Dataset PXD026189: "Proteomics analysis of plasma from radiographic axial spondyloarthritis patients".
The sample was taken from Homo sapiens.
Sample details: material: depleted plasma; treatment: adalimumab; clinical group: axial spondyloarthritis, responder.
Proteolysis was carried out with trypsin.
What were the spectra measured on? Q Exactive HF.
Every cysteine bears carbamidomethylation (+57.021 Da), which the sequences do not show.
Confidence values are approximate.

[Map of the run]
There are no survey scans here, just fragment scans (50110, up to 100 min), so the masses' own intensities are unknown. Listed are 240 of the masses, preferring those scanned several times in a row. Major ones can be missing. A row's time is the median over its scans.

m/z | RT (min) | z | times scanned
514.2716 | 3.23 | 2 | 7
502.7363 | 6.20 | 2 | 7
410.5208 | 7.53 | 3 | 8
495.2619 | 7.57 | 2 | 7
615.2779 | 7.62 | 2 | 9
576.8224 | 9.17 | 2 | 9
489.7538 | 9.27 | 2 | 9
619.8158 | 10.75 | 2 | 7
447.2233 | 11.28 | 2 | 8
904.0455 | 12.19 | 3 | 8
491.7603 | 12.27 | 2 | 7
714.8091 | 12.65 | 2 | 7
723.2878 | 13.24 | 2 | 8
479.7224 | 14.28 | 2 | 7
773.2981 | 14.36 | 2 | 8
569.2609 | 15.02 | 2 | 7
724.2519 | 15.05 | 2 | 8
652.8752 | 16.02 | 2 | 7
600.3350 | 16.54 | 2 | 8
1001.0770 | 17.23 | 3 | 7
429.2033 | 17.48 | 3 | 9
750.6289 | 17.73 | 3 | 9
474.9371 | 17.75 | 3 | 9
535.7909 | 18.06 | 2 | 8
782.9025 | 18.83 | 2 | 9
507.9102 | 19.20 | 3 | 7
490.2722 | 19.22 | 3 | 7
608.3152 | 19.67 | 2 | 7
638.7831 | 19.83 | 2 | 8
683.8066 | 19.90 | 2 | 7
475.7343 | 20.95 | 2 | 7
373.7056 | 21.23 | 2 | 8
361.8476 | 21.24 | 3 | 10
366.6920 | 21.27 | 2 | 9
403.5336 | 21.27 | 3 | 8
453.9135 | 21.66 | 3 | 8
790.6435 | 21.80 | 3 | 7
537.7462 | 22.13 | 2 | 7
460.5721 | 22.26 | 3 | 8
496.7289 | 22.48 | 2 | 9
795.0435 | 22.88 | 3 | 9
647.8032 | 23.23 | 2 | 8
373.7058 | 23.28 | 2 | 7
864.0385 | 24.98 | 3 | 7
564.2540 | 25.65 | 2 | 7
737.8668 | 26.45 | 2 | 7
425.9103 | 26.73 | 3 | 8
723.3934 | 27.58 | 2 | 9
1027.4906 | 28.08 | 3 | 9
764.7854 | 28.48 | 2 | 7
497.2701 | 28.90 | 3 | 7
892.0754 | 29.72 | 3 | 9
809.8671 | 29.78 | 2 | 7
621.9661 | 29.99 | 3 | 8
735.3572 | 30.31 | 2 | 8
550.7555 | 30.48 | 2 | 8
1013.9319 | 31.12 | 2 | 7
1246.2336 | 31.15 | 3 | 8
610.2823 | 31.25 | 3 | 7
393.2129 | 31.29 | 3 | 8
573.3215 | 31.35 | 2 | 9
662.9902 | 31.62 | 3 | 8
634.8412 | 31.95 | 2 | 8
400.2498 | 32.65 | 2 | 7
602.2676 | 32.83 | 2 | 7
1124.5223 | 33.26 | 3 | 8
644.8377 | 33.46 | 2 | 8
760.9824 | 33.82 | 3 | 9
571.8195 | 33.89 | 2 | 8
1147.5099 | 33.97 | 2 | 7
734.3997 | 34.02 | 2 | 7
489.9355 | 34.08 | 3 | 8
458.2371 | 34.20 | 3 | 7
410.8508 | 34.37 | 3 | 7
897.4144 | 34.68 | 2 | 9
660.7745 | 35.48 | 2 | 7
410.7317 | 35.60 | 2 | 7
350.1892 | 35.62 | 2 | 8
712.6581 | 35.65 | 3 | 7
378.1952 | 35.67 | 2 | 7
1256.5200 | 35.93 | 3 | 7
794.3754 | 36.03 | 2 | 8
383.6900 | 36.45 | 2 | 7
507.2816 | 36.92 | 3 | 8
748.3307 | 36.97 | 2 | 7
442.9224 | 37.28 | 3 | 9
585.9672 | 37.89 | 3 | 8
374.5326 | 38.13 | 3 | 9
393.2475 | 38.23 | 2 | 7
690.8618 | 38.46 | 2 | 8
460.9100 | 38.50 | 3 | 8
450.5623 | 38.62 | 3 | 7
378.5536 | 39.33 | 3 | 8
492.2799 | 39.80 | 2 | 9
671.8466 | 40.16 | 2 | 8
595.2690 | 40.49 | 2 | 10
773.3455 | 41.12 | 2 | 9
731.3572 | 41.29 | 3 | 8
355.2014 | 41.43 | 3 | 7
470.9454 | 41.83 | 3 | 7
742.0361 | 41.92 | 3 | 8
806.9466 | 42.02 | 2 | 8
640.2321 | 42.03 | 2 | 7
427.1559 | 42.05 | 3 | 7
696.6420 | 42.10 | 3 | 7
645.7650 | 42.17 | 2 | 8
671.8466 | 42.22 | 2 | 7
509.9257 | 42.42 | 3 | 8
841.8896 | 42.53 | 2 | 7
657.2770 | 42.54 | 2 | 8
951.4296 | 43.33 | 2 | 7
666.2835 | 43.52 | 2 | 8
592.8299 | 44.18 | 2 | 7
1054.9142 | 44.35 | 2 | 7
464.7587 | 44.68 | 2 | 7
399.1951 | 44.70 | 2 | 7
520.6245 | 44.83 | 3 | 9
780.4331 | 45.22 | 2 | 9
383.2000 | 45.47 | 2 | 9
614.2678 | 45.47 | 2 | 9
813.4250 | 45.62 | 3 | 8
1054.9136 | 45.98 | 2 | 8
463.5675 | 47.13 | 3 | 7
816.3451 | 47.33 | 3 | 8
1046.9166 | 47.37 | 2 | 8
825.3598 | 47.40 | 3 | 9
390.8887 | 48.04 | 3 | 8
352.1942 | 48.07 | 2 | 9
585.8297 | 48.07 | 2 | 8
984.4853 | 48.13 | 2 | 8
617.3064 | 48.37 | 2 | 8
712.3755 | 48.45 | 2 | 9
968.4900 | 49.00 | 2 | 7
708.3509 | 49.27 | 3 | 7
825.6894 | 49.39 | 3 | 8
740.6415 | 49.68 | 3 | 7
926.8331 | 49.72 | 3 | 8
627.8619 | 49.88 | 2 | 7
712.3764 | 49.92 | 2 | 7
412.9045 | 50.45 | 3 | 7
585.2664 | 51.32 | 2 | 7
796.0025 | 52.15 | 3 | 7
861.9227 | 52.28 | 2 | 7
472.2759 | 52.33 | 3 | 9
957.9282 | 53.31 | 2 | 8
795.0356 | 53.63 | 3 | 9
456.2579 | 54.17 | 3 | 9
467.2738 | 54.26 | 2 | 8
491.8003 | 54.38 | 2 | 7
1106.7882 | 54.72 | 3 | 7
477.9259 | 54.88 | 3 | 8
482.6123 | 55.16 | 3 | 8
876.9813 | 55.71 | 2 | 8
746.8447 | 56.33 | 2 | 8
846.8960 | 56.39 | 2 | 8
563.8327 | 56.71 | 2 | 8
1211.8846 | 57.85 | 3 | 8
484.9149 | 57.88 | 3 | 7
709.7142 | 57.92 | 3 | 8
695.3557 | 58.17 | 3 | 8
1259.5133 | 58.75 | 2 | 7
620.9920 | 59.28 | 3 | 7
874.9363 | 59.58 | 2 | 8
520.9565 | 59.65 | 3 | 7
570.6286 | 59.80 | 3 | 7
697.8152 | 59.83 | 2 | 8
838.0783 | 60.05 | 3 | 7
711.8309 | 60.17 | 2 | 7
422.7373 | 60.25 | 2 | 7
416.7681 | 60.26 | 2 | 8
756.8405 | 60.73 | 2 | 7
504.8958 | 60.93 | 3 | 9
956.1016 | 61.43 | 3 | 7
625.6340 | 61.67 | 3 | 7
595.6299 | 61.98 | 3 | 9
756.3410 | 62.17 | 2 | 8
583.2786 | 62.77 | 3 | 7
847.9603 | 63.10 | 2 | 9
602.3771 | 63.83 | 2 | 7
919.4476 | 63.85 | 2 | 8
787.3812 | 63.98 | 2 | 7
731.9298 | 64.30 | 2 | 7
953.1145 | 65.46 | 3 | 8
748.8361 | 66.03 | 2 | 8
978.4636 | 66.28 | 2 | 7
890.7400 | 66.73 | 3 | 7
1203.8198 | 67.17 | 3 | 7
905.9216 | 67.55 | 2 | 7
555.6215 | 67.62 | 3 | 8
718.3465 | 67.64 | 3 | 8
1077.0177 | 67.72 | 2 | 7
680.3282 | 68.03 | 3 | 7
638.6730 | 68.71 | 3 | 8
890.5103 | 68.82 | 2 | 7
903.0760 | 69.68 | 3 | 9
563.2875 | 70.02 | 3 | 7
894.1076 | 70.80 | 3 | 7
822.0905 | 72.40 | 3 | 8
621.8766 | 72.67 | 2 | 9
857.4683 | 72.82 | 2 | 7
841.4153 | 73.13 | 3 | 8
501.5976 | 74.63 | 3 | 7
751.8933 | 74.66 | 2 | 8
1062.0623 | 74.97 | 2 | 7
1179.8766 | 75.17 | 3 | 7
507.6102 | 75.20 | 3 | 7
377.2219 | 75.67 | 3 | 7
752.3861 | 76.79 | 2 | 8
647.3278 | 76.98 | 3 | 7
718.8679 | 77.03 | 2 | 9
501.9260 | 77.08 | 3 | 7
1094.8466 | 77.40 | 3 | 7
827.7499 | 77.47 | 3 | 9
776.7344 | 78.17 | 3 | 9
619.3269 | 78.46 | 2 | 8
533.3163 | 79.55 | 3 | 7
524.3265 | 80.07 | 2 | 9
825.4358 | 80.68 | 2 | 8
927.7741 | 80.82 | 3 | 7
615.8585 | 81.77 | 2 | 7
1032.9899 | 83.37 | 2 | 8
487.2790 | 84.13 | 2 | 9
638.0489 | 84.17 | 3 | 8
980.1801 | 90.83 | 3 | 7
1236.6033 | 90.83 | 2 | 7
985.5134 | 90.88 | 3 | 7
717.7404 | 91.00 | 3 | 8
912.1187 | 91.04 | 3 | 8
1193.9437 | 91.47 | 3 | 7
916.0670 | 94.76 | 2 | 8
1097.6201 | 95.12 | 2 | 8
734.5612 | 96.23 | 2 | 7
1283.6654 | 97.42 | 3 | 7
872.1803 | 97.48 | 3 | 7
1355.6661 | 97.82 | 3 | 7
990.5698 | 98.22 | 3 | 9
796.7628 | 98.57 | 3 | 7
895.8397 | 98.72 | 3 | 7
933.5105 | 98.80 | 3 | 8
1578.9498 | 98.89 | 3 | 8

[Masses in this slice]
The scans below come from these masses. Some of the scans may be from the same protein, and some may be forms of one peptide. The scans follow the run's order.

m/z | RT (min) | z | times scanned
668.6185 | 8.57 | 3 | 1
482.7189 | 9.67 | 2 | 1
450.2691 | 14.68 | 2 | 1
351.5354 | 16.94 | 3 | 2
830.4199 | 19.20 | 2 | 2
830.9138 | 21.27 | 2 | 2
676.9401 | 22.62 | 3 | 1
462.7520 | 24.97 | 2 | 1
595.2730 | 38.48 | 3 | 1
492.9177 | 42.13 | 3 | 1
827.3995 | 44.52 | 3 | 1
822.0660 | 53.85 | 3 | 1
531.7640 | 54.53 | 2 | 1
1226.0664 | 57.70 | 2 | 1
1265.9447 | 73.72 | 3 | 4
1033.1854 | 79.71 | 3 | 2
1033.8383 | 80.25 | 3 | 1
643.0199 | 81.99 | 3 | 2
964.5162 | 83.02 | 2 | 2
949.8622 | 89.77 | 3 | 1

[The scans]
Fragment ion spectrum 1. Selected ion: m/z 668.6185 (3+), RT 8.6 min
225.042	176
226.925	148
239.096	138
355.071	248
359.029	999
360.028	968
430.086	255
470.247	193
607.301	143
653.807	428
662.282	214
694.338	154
Peak assignments:
y(4)	470.25
y(5)	607.30
y(6)	694.34
y(11)^2+	653.81
precursor-H2O^3+	662.28
Match: EGEDEHPQCLNSHSHAR with an M+1 precursor - 90%
Protein: Leukocyte immunoglobulin-like receptor subfamily A member 3 (LILRA3, Q8N6C8)

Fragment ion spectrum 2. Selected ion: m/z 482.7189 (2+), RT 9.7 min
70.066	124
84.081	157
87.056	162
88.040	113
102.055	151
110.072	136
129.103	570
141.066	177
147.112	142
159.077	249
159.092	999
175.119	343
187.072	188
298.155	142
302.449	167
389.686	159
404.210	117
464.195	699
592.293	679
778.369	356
Peak assignments:
y(1)	175.12
y(3)	464.20
y(4)	592.29
y(5)	778.37
y(5)^2+	389.69
b(2)	187.07
a(2)	159.08
Imm-K-NH3	84.08
Imm-E	102.06
Imm-W	159.09
Match: GEWKCER - 95%
Protein: Fibronectin (FN1, P02751)

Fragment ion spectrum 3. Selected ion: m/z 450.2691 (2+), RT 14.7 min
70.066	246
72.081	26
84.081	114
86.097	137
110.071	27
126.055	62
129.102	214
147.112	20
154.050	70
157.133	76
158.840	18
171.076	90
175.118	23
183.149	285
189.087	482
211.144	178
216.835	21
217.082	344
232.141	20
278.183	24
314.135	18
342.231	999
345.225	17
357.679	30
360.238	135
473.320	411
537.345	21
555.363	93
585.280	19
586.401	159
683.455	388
Peak assignments:
y(1)	147.11
y(3)	360.24
y(4)	473.32
y(5)	586.40
y(6)	683.46
y(6)^2+	342.23
b(2)	217.08
b(3)	314.14
y(1)-H2O	129.10
a(2)	189.09
internal PL-CO	183.15
internal PL	211.14
Imm-P	70.07
Imm-K-NH3	84.08
Imm-L/I	86.10
Match: SEPLIGRK - 99%
Protein: Fibronectin (FN1, P02751)

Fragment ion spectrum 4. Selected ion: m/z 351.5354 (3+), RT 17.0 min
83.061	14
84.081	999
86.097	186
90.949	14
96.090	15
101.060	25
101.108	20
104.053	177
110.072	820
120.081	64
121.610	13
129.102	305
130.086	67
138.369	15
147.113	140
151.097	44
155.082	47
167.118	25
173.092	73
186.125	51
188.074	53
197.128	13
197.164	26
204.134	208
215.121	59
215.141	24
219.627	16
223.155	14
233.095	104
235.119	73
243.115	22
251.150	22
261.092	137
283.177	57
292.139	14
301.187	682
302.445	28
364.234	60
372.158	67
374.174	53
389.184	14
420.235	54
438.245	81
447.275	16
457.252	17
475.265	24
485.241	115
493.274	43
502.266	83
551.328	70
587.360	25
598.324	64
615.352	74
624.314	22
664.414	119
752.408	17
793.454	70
Peak assignments:
y(1)	147.11
y(2)	204.13
y(3)	301.19
y(3)^2+	151.10
y(4)	438.25
y(4)^2+	219.63
y(5)	551.33
y(6)	664.41
y(7)	793.45
b(3)	389.18
b(4)	502.27
b(5)	615.35
b(6)	752.41
y(1)-H2O	129.10
y(1)-NH3	130.09
y(2)-H2O	186.13
y(3)-H2O	283.18
y(4)-H2O	420.24
b(2)-NH3	243.12
b(3)-NH3	372.16
b(4)-NH3	485.24
b(5)-NH3	598.32
a(1)	101.11
a(5)	587.36
internal PG	155.08
internal LH-CO	223.16
internal ME-CO	233.10
internal HP	235.12
internal LH	251.15
internal ME	261.09
internal HPG	292.14
internal ILH	364.23
internal MEI	374.17
internal EILH	493.27
Imm-K-NH3	84.08
Imm-L/I	86.10
Imm-M	104.05
Imm-H	110.07
Match: KMEILHPGK - 99%
Protein: Complement component C6 (C6, P13671)

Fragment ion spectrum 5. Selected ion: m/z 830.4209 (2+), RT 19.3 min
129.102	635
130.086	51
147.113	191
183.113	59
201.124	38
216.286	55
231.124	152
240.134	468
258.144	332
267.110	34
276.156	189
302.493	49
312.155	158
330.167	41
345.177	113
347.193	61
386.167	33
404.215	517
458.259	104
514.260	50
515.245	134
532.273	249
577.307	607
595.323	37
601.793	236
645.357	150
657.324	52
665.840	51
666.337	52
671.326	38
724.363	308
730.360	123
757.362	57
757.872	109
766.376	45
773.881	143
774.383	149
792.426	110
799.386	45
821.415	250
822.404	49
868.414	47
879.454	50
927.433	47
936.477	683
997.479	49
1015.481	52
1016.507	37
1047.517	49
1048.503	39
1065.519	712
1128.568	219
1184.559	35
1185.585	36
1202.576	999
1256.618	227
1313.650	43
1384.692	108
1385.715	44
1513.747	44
Peak assignments:
y(1)	147.11
y(2)	276.16
y(3)	347.19
y(4)	404.22
y(5)	532.27
y(6)	645.36
y(7)	792.43
y(8)	879.45
y(9)	936.48
y(10)	1065.52
y(11)	1202.58
y(11)^2+	601.79
y(12)^2+	665.84
y(13)^2+	730.36
y(14)^2+	773.88
b(2)	201.12
b(3)	330.17
b(4)	458.26
b(5)	595.32
b(6)	724.36
b(8)	868.41
b(9)	1015.48
b(10)	1128.57
b(11)	1256.62
b(12)	1313.65
b(12)^2+	657.32
b(13)	1384.69
b(14)	1513.75
b(14)^2+	757.36
y(1)-H2O	129.10
y(1)-NH3	130.09
y(2)-H2O	258.14
y(5)-H2O	514.26
y(5)-NH3	515.25
y(10)-H2O	1047.52
y(10)-NH3	1048.50
y(11)-H2O	1184.56
b(2)-H2O	183.11
b(3)-H2O	312.16
b(5)-H2O	577.31
b(9)-H2O	997.48
precursor-H2O^2+	821.42
internal HE	267.11
internal SEK	345.18
internal QGAE	386.17
y(12)^2+ M+1	666.34
y(14)^2+ M+1	774.38
Match: LSEKHEGSFIQGAEK - 99%
Protein: Complement component C6 (C6, P13671)

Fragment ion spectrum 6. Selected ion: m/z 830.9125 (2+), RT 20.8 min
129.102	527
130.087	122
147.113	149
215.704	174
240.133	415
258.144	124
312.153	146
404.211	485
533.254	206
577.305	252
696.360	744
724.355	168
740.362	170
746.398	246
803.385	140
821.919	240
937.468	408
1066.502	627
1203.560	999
Compared with scan 5, this peptide measures about 0.98 Da heavier. Recurring here: that scan's b(6), y(1) and y(4). Shifted by that mass: that scan's y(5) to 533.25, y(9) to 937.47, y(10) to 1066.50, y(11) to 1203.56.
Peak assignments:
y(1)	147.11
y(4)	404.21
y(5)	533.25
y(9)	937.47
y(10)	1066.50
y(11)	1203.56
b(6)	724.36
y(1)-H2O	129.10
y(1)-NH3	130.09
y(2)-H2O	258.14
b(3)-H2O	312.15
b(5)-H2O	577.31
a(6)	696.36
precursor-H2O^2+	821.92
Match: LSEKHEGSFIQ[+0.9840]GAEK - 90%
Protein: Complement component C6 (C6, P13671)

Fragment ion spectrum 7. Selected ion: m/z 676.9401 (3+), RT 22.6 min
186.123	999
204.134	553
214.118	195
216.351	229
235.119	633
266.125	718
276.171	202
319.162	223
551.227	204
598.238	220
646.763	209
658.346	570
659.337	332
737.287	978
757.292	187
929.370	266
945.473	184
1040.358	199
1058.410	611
Peak assignments:
y(2)	204.13
y(3)	319.16
y(8)	929.37
y(9)	1058.41
y(10)^2+	598.24
y(11)^2+	646.76
b(6)	737.29
y(2)-H2O	186.12
internal PH	235.12
internal FK	276.17
internal FKCD	551.23
Match: GEFKCDPHEATCYDDGK - 90%
Protein: Fibronectin (FN1, P02751)

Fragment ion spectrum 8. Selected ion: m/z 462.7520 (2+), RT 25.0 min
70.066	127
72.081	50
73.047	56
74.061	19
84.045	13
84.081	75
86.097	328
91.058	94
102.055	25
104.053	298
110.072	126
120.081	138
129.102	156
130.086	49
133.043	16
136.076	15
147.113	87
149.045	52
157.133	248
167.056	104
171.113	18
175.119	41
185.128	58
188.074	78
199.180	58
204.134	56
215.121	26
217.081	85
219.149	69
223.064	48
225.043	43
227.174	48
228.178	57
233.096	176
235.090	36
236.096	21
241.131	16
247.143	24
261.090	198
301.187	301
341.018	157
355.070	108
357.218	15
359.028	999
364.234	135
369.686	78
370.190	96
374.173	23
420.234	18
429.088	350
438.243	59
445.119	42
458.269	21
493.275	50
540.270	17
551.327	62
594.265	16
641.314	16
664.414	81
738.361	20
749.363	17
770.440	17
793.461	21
Compared with scan 4, this peptide measures about 128.09 Da lighter. Recurring here: that scan's y(1), y(2), y(3), y(4), y(5), y(6) and y(7). Shifted by that mass: that scan's b(3) to 261.09 (b(2) here), b(4) to 374.17 (b(3) here).
Peak assignments:
y(1)	147.11
y(2)	204.13
y(3)	301.19
y(4)	438.24
y(5)	551.33
y(6)	664.41
y(7)	793.46
b(2)	261.09
b(3)	374.17
y(1)-H2O	129.10
y(1)-NH3	130.09
y(4)-H2O	420.23
a(2)	233.10
internal ILH	364.23
internal EILH	493.28
Imm-P	70.07
Imm-E-H2O	84.05
Imm-K-NH3	84.08
Imm-L/I	86.10
Imm-E	102.06
Imm-M	104.05
Imm-H	110.07
Match: MEILHPGK - 99%
Protein: Complement component C6 (C6, P13671)

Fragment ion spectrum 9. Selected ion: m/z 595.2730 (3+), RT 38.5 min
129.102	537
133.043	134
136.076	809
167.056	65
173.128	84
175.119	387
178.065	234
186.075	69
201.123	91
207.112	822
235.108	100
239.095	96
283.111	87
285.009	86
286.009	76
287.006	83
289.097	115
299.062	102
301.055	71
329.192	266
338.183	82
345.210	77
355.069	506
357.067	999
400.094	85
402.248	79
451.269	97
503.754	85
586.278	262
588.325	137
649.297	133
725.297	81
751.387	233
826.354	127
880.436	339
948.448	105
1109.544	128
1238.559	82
Peak assignments:
y(1)	175.12
y(2)	338.18
y(3)	451.27
y(4)	588.33
y(5)	751.39
y(6)	880.44
y(8)	1109.54
y(9)	1238.56
b(2)	289.10
a(1)	133.04
Imm-Y	136.08
Match: CQGSLETQEYHLYR - 99%
Protein: Leukocyte immunoglobulin-like receptor subfamily A member 3 (LILRA3, Q8N6C8)

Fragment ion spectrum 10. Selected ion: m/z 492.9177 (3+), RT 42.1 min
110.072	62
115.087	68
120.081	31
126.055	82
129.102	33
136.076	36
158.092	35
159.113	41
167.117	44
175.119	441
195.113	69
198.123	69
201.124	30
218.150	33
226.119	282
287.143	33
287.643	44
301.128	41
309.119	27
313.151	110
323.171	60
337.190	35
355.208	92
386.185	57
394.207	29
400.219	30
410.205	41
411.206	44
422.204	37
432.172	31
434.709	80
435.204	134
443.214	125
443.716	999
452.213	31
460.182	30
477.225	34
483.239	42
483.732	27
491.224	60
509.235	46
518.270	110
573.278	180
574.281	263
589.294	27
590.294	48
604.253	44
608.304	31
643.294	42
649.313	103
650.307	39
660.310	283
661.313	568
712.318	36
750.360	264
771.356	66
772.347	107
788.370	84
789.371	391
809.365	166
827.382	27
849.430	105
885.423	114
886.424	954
Peak assignments: no ion series assigned
Match: no reliable match

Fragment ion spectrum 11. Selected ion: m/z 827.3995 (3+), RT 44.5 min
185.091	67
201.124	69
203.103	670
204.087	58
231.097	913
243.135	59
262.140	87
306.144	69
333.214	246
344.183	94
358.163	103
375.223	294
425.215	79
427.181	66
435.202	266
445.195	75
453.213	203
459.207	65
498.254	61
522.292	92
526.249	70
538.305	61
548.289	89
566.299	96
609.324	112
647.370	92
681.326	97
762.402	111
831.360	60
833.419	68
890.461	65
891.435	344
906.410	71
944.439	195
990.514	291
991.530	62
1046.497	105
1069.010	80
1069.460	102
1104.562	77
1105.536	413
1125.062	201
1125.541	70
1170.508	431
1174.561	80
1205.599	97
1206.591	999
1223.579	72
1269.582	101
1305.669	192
Peak assignments:
y(3)	333.21
y(6)	647.37
y(7)	762.40
y(8)	891.44
y(9)	990.51
y(10)	1105.54
y(11)	1206.59
y(12)	1305.67
y(20)^2+	1125.06
b(2)	231.10
b(3)	344.18
b(4)	459.21
b(9)	1046.50
b(10)	1174.56
a(2)	203.10
internal PS	185.09
internal VT	201.12
internal EI	243.14
internal EID	358.16
internal TDVQ[+0.9840]	445.20
Match: TEIDKPSQM[+15.9949]QVTDVQ[+0.9840]DNSISVK with an M+1 precursor - 90%
Protein: Fibronectin (FN1, P02751)

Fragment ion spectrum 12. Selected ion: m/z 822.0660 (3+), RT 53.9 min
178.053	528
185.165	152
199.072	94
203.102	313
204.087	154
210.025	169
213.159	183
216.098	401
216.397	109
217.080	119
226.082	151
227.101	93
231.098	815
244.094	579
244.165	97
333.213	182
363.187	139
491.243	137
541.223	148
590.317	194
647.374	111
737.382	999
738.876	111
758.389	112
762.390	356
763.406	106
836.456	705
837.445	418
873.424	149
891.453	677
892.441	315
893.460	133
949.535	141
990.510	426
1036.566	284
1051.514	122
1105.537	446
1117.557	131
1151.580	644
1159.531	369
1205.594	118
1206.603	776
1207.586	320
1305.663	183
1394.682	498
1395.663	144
Peak assignments:
y(3)	333.21
y(6)	647.37
y(7)	762.39
y(8)	891.45
y(9)	990.51
y(10)	1105.54
y(11)	1206.60
y(12)	1305.66
y(20)^2+	1117.56
b(2)	231.10
b(10)	1159.53
y(8)-H2O	873.42
a(2)	203.10
Match: TEIDKPSQMQ[+0.9840]VTDVQ[+0.9840]DNSISVK - 45% / TEIDKPSQ[+0.9840]MQVTDVQ[+0.9840]DNSISVK - 40% / other - 15%
Protein: Fibronectin (FN1, P02751)

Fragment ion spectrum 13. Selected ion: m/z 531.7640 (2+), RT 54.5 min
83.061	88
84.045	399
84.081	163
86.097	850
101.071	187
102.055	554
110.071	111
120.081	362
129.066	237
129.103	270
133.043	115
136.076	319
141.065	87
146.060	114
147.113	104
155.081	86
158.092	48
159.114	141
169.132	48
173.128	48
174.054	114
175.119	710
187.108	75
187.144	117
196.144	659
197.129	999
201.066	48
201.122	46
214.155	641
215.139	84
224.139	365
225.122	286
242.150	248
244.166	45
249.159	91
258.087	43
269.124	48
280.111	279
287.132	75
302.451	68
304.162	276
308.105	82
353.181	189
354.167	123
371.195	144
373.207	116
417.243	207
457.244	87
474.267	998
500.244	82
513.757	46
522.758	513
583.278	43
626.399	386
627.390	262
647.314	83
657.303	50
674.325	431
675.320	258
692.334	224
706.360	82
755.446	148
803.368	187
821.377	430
Peak assignments:
y(1)	175.12
y(2)	304.16
y(3)	417.24
y(4)	474.27
y(5)	692.33
y(6)	821.38
b(2)	242.15
b(3)	371.20
y(1)-NH3	158.09
y(2)-NH3	287.13
y(4)-NH3	457.24
y(5)-H2O	674.33
y(6)-H2O	803.37
b(2)-H2O	224.14
b(2)-NH3	225.12
b(3)-H2O	353.18
b(3)-NH3	354.17
a(1)	101.07
a(2)	214.16
precursor-H2O^2+	522.76
Imm-E-H2O	84.05
Imm-L/I	86.10
Imm-E	102.06
Match: QLEW[+31.9898]GLER - 90%
Protein: Complement component C6 (C6, P13671)

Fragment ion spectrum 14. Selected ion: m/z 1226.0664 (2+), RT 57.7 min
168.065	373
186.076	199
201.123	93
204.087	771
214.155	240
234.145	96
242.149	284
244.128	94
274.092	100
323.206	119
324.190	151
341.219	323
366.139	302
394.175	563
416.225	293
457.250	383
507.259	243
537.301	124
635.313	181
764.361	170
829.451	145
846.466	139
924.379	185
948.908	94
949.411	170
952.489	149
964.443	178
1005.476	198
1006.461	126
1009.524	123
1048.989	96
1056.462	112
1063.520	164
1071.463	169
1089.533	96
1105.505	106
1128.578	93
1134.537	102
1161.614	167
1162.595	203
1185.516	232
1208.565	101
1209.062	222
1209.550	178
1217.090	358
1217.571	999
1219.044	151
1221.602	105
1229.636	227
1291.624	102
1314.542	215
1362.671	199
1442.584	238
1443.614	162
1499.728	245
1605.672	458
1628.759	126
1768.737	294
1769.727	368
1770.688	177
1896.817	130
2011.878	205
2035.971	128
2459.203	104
Peak assignments:
y(2)	234.15
y(3)	394.18
y(4)	507.26
y(5)	635.31
y(6)	764.36
y(7)	924.38
y(8)	1071.46
y(9)	1185.52
y(10)	1314.54
y(11)	1442.58
y(12)	1605.67
y(13)	1768.74
y(14)	1896.82
y(14)^2+	948.91
y(15)	2011.88
y(17)^2+	1105.51
b(2)	242.15
b(3)	341.22
b(7)	846.47
b(8)	1009.52
b(3)-H2O	323.21
b(3)-NH3	324.19
b(5)-H2O	537.30
b(7)-NH3	829.45
b(11)-H2O	1362.67
b(15)-NH3^2+	964.44
a(2)	214.16
precursor-NH3^2+	1217.57
internal DK	244.13
y(14)^2+ M+1	949.41
y(13) M+1	1769.73
Match: QIVVDKYYQENFCEQICSK - 99%
Protein: Complement component C6 (C6, P13671)
Apparently also in the isolation window: ALGISPFHEHAEVVFTANDSGPR (2+), giving y(4) 416.23, b(9) 952.49, y(10) 1063.52, y(12) 1291.62, y(14) 1499.73, y(15) 1628.76

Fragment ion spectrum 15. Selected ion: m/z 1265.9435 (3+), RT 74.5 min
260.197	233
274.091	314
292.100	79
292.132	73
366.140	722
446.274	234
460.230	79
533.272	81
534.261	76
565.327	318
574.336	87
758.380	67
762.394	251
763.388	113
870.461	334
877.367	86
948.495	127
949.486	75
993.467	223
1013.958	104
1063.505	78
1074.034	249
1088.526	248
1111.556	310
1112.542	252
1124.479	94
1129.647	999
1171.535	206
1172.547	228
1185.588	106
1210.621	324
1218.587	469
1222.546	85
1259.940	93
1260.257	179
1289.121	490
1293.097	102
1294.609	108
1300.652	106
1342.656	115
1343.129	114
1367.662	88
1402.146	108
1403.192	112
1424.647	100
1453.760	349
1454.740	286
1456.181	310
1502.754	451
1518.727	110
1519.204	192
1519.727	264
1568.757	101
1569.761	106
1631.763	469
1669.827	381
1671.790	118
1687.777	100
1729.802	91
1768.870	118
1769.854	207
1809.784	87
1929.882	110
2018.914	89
Peak assignments:
y(2)	260.20
y(3)	446.27
y(4)	574.34
y(6)	762.39
y(8)	948.50
y(9)	1111.56
y(10)	1210.62
y(13)	1453.76
y(14)	1568.76
y(15)	1669.83
y(16)	1768.87
y(23)^2+	1289.12
y(27)^2+	1518.73
b(5)	534.26
b(9)	993.47
b(11)	1218.59
b(16)	1729.80
b(18)^2+	1013.96
b(19)^2+	1063.51
b(21)^2+	1171.54
b(24)^2+	1293.10
b(25)^2+	1342.66
precursor-NH3^3+	1259.94
internal PQPH	460.23
y(14) M+1	1569.76
Match: AAVYQ[+0.9840]PQPHPQPPPYGHCVTDSGVVYSVGMQWLK with an M+1 precursor - 90%
Protein: Fibronectin (FN1, P02751)

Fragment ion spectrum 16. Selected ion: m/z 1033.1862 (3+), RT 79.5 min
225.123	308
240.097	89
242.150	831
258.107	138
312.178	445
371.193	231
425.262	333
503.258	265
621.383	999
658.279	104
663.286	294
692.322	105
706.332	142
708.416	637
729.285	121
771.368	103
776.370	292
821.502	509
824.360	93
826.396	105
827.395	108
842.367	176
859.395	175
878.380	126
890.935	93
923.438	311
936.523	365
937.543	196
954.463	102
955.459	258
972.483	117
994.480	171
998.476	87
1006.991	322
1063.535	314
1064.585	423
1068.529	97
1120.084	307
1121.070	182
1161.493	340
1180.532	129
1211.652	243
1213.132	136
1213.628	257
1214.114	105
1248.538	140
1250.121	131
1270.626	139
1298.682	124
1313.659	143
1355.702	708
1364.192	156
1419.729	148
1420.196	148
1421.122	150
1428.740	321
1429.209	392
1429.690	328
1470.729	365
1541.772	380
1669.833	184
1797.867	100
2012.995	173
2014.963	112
Peak assignments:
y(2)	312.18
y(3)	425.26
y(5)	621.38
y(6)	708.42
y(7)	821.50
y(8)	936.52
y(9)	1064.59
y(10)	1211.65
y(11)	1298.68
y(12)	1355.70
y(13)	1470.73
y(14)	1541.77
y(15)	1669.83
y(16)	1797.87
y(18)	2013.00
y(18)^2+	1006.99
y(19)^2+	1063.54
y(20)^2+	1120.08
y(21)^2+	1213.13
y(23)^2+	1313.66
y(24)^2+	1364.19
b(2)	242.15
b(3)	371.19
b(7)	859.40
b(8)	972.48
y(16)-NH3^2+	890.94
y(18)-NH3^2+	998.48
y(25)-NH3^2+	1420.20
b(2)-NH3	225.12
b(7)-NH3	842.37
b(8)-H2O	954.46
b(8)-NH3	955.46
b(9)-NH3	1068.53
internal QE-H2O	240.10
internal QE	258.11
y(21)^2+ M+1	1213.63
Match: LQETSNWLLSQQQADGSFQDLSPVIHR - 99%
Protein: Complement C4-B (C4B, P0C0L5)

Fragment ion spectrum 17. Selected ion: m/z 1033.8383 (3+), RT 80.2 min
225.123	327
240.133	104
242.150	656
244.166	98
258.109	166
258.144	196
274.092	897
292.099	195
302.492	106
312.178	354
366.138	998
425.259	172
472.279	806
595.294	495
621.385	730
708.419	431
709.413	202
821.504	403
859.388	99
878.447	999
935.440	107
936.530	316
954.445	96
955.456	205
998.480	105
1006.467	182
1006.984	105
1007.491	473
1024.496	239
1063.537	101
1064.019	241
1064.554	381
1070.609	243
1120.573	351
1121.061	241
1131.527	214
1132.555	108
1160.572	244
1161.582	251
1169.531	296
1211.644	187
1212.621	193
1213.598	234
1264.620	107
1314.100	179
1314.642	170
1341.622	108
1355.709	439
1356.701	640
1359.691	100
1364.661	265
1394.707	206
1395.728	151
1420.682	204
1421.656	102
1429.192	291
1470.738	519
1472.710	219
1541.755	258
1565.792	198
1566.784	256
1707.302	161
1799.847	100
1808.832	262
Peak assignments:
y(2)	312.18
y(3)	425.26
y(5)	621.39
y(6)	708.42
y(7)	821.50
y(8)	936.53
y(10)	1211.64
y(12)	1355.71
y(13)	1470.74
y(14)	1541.76
y(18)^2+	1007.49
y(19)^2+	1064.02
y(20)^2+	1120.57
y(21)^2+	1213.60
y(23)^2+	1314.64
b(2)	242.15
y(18)-H2O^2+	998.48
y(25)-H2O^2+	1420.68
b(2)-NH3	225.12
b(8)-H2O	955.46
y(12) M+1	1356.70
Match: LQETSN[+0.9840]WLLSQQ[+0.9840]QADGSFQDLSPVIHR - 30% / LQETSN[+0.9840]WLLSQ[+0.9840]QQADGSFQDLSPVIHR - 25% / LQETSN[+0.9840]WLLSQQQ[+0.9840]ADGSFQDLSPVIHR - 25% / LQETSNWLLSQ[+0.9840]QQADGSFQDLSPVIHR with an M+1 precursor - 15%
Protein: Complement C4-B (C4B, P0C0L5)

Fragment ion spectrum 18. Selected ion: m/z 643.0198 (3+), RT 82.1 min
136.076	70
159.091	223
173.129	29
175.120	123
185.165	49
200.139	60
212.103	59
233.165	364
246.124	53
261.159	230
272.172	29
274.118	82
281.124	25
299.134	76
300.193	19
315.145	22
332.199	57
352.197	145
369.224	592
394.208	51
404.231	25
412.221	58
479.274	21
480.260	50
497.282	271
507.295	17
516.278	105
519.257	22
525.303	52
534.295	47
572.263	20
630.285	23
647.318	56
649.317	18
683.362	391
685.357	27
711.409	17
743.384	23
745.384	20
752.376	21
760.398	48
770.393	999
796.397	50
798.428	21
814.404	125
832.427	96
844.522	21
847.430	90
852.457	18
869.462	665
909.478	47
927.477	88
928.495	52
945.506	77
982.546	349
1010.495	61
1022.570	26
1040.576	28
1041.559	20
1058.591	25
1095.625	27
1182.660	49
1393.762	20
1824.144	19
Peak assignments:
y(1)	175.12
y(2)	272.17
y(3)	369.22
y(4)	497.28
y(5)	683.36
y(6)	770.39
y(7)	869.46
y(8)	982.55
y(9)	1095.63
y(10)	1182.66
y(12)	1393.76
y(14)^2+	798.43
b(2)	261.16
b(3)	332.20
b(5)	534.30
b(7)	745.38
b(8)	832.43
b(9)	945.51
b(10)	1058.59
y(3)-NH3	352.20
y(4)-H2O	479.27
y(4)-NH3	480.26
y(6)-H2O	752.38
b(5)-H2O	516.28
b(8)-H2O	814.40
b(10)-H2O	1040.58
b(10)-NH3	1041.56
a(2)	233.17
internal PN	212.10
internal SW-CO	246.12
internal SW	274.12
internal PNS-H2O	281.12
internal PNS	299.13
internal LVS	300.19
internal WQ	315.15
internal PNSL	412.22
internal PNSLL	525.30
Imm-W	159.09
Match: FLATTPNSLLVSWQPPR - 99%
Protein: Fibronectin (FN1, P02751)

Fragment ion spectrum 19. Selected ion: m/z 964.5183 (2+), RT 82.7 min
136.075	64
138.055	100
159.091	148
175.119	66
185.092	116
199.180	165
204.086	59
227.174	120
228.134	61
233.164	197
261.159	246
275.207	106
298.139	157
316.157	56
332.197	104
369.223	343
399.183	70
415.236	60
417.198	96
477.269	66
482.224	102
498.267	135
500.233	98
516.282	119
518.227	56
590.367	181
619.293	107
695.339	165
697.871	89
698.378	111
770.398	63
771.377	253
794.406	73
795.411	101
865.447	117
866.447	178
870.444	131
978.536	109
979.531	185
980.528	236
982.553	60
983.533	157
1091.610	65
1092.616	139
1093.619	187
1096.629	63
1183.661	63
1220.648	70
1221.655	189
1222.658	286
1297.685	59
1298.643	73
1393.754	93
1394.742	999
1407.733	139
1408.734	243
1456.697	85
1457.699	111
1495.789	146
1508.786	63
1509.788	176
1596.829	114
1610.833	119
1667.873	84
Compared with scan 18, the neutral mass is about 0.98 Da heavier. The peaks in common include scan 18's b(2), b(3), y(1) and y(3). Moved by the same mass: that scan's y(4) to 498.27, y(6) to 771.38, y(7) to 870.44, y(8) to 983.53, y(12) to 1394.74.
Peak assignments:
y(1)	175.12
y(3)	369.22
y(4)	498.27
y(6)	771.38
y(7)	870.44
y(8)	983.53
y(11)	1297.69
y(12)	1394.74
y(12)^2+	697.87
y(13)	1495.79
y(14)	1596.83
y(15)	1667.87
b(2)	261.16
b(3)	332.20
b(4)-H2O	415.24
b(5)-H2O	516.28
a(2)	233.16
internal LL-CO	199.18
internal LL	227.17
Imm-W	159.09
y(12)^2+ M+1	698.38
Match: FLATTPNSLLVSWQ[+0.9840]PPR - 99%
Protein: Fibronectin (FN1, P02751)

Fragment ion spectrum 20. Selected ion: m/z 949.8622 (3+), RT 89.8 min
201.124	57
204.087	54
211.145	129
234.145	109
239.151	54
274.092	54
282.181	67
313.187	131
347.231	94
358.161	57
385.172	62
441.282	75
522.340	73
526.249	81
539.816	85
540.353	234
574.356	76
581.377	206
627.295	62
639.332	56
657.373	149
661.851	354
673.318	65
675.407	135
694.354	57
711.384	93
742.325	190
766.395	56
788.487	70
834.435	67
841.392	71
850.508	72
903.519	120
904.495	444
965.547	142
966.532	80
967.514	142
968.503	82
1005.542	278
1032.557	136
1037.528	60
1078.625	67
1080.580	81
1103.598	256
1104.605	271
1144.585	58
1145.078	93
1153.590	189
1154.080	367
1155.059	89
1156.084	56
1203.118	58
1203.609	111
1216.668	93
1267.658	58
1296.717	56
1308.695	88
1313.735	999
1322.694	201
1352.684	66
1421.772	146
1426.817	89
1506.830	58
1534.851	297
Peak assignments: no ion series assigned
Match: unidentified

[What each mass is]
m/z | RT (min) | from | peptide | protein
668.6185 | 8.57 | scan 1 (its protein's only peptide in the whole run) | EGEDEHPQCLNSHSHAR with an M+1 precursor | LILRA3 (rests on one peptide)
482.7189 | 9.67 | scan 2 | GEWKCER | FN1
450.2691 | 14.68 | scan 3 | SEPLIGRK | FN1
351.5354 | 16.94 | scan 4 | KMEILHPGK | C6
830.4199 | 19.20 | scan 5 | LSEKHEGSFIQGAEK | C6
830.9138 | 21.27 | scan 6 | LSEKHEGSFIQ[+0.9840]GAEK | C6
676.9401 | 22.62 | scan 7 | GEFKCDPHEATCYDDGK | FN1
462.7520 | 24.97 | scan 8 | MEILHPGK | C6
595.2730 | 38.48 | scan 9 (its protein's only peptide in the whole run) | CQGSLETQEYHLYR | LILRA3 (rests on one peptide)
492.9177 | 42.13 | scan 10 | unlabelled | -
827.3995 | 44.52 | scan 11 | TEIDKPSQM[+15.9949]QVTDVQ[+0.9840]DNSISVK with an M+1 precursor | FN1
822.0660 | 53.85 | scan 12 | TEIDKPSQMQ[+0.9840]VTDVQ[+0.9840]DNSISVK (site uncertain) | FN1
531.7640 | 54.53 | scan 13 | QLEW[+31.9898]GLER | C6
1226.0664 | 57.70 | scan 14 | QIVVDKYYQENFCEQICSK | C6
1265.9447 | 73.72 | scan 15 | AAVYQ[+0.9840]PQPHPQPPPYGHCVTDSGVVYSVGMQWLK with an M+1 precursor | FN1
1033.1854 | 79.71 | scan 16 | LQETSNWLLSQQQADGSFQDLSPVIHR | C4B
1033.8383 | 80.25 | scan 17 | LQETSN[+0.9840]WLLSQQ[+0.9840]QADGSFQDLSPVIHR (modification uncertain) | C4B
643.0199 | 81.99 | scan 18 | FLATTPNSLLVSWQPPR | FN1
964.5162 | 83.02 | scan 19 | FLATTPNSLLVSWQ[+0.9840]PPR | FN1
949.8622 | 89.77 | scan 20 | unlabelled | -

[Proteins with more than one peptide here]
- Scans 1 and 9: 2 peptides of Leukocyte immunoglobulin-like receptor subfamily A member 3 (LILRA3, Q8N6C8). These scans cover residues 49-62 and 159-175 of its 439 residues.
- Scans 2, 3, 7, 11, 12, 15, 18 and 19: 6 peptides of Fibronectin (FN1, P02751). These scans cover residues 266-272, 291-324, 1631-1652, 2002-2018, 2073-2080 and 2375-2391 of its 2477 residues.
- Scans 4, 5, 6, 8, 13 and 14: 5 peptides of Complement component C6 (C6, P13671). These scans cover residues 49-67, 425-439, 842-849 and 923-931 of its 934 residues.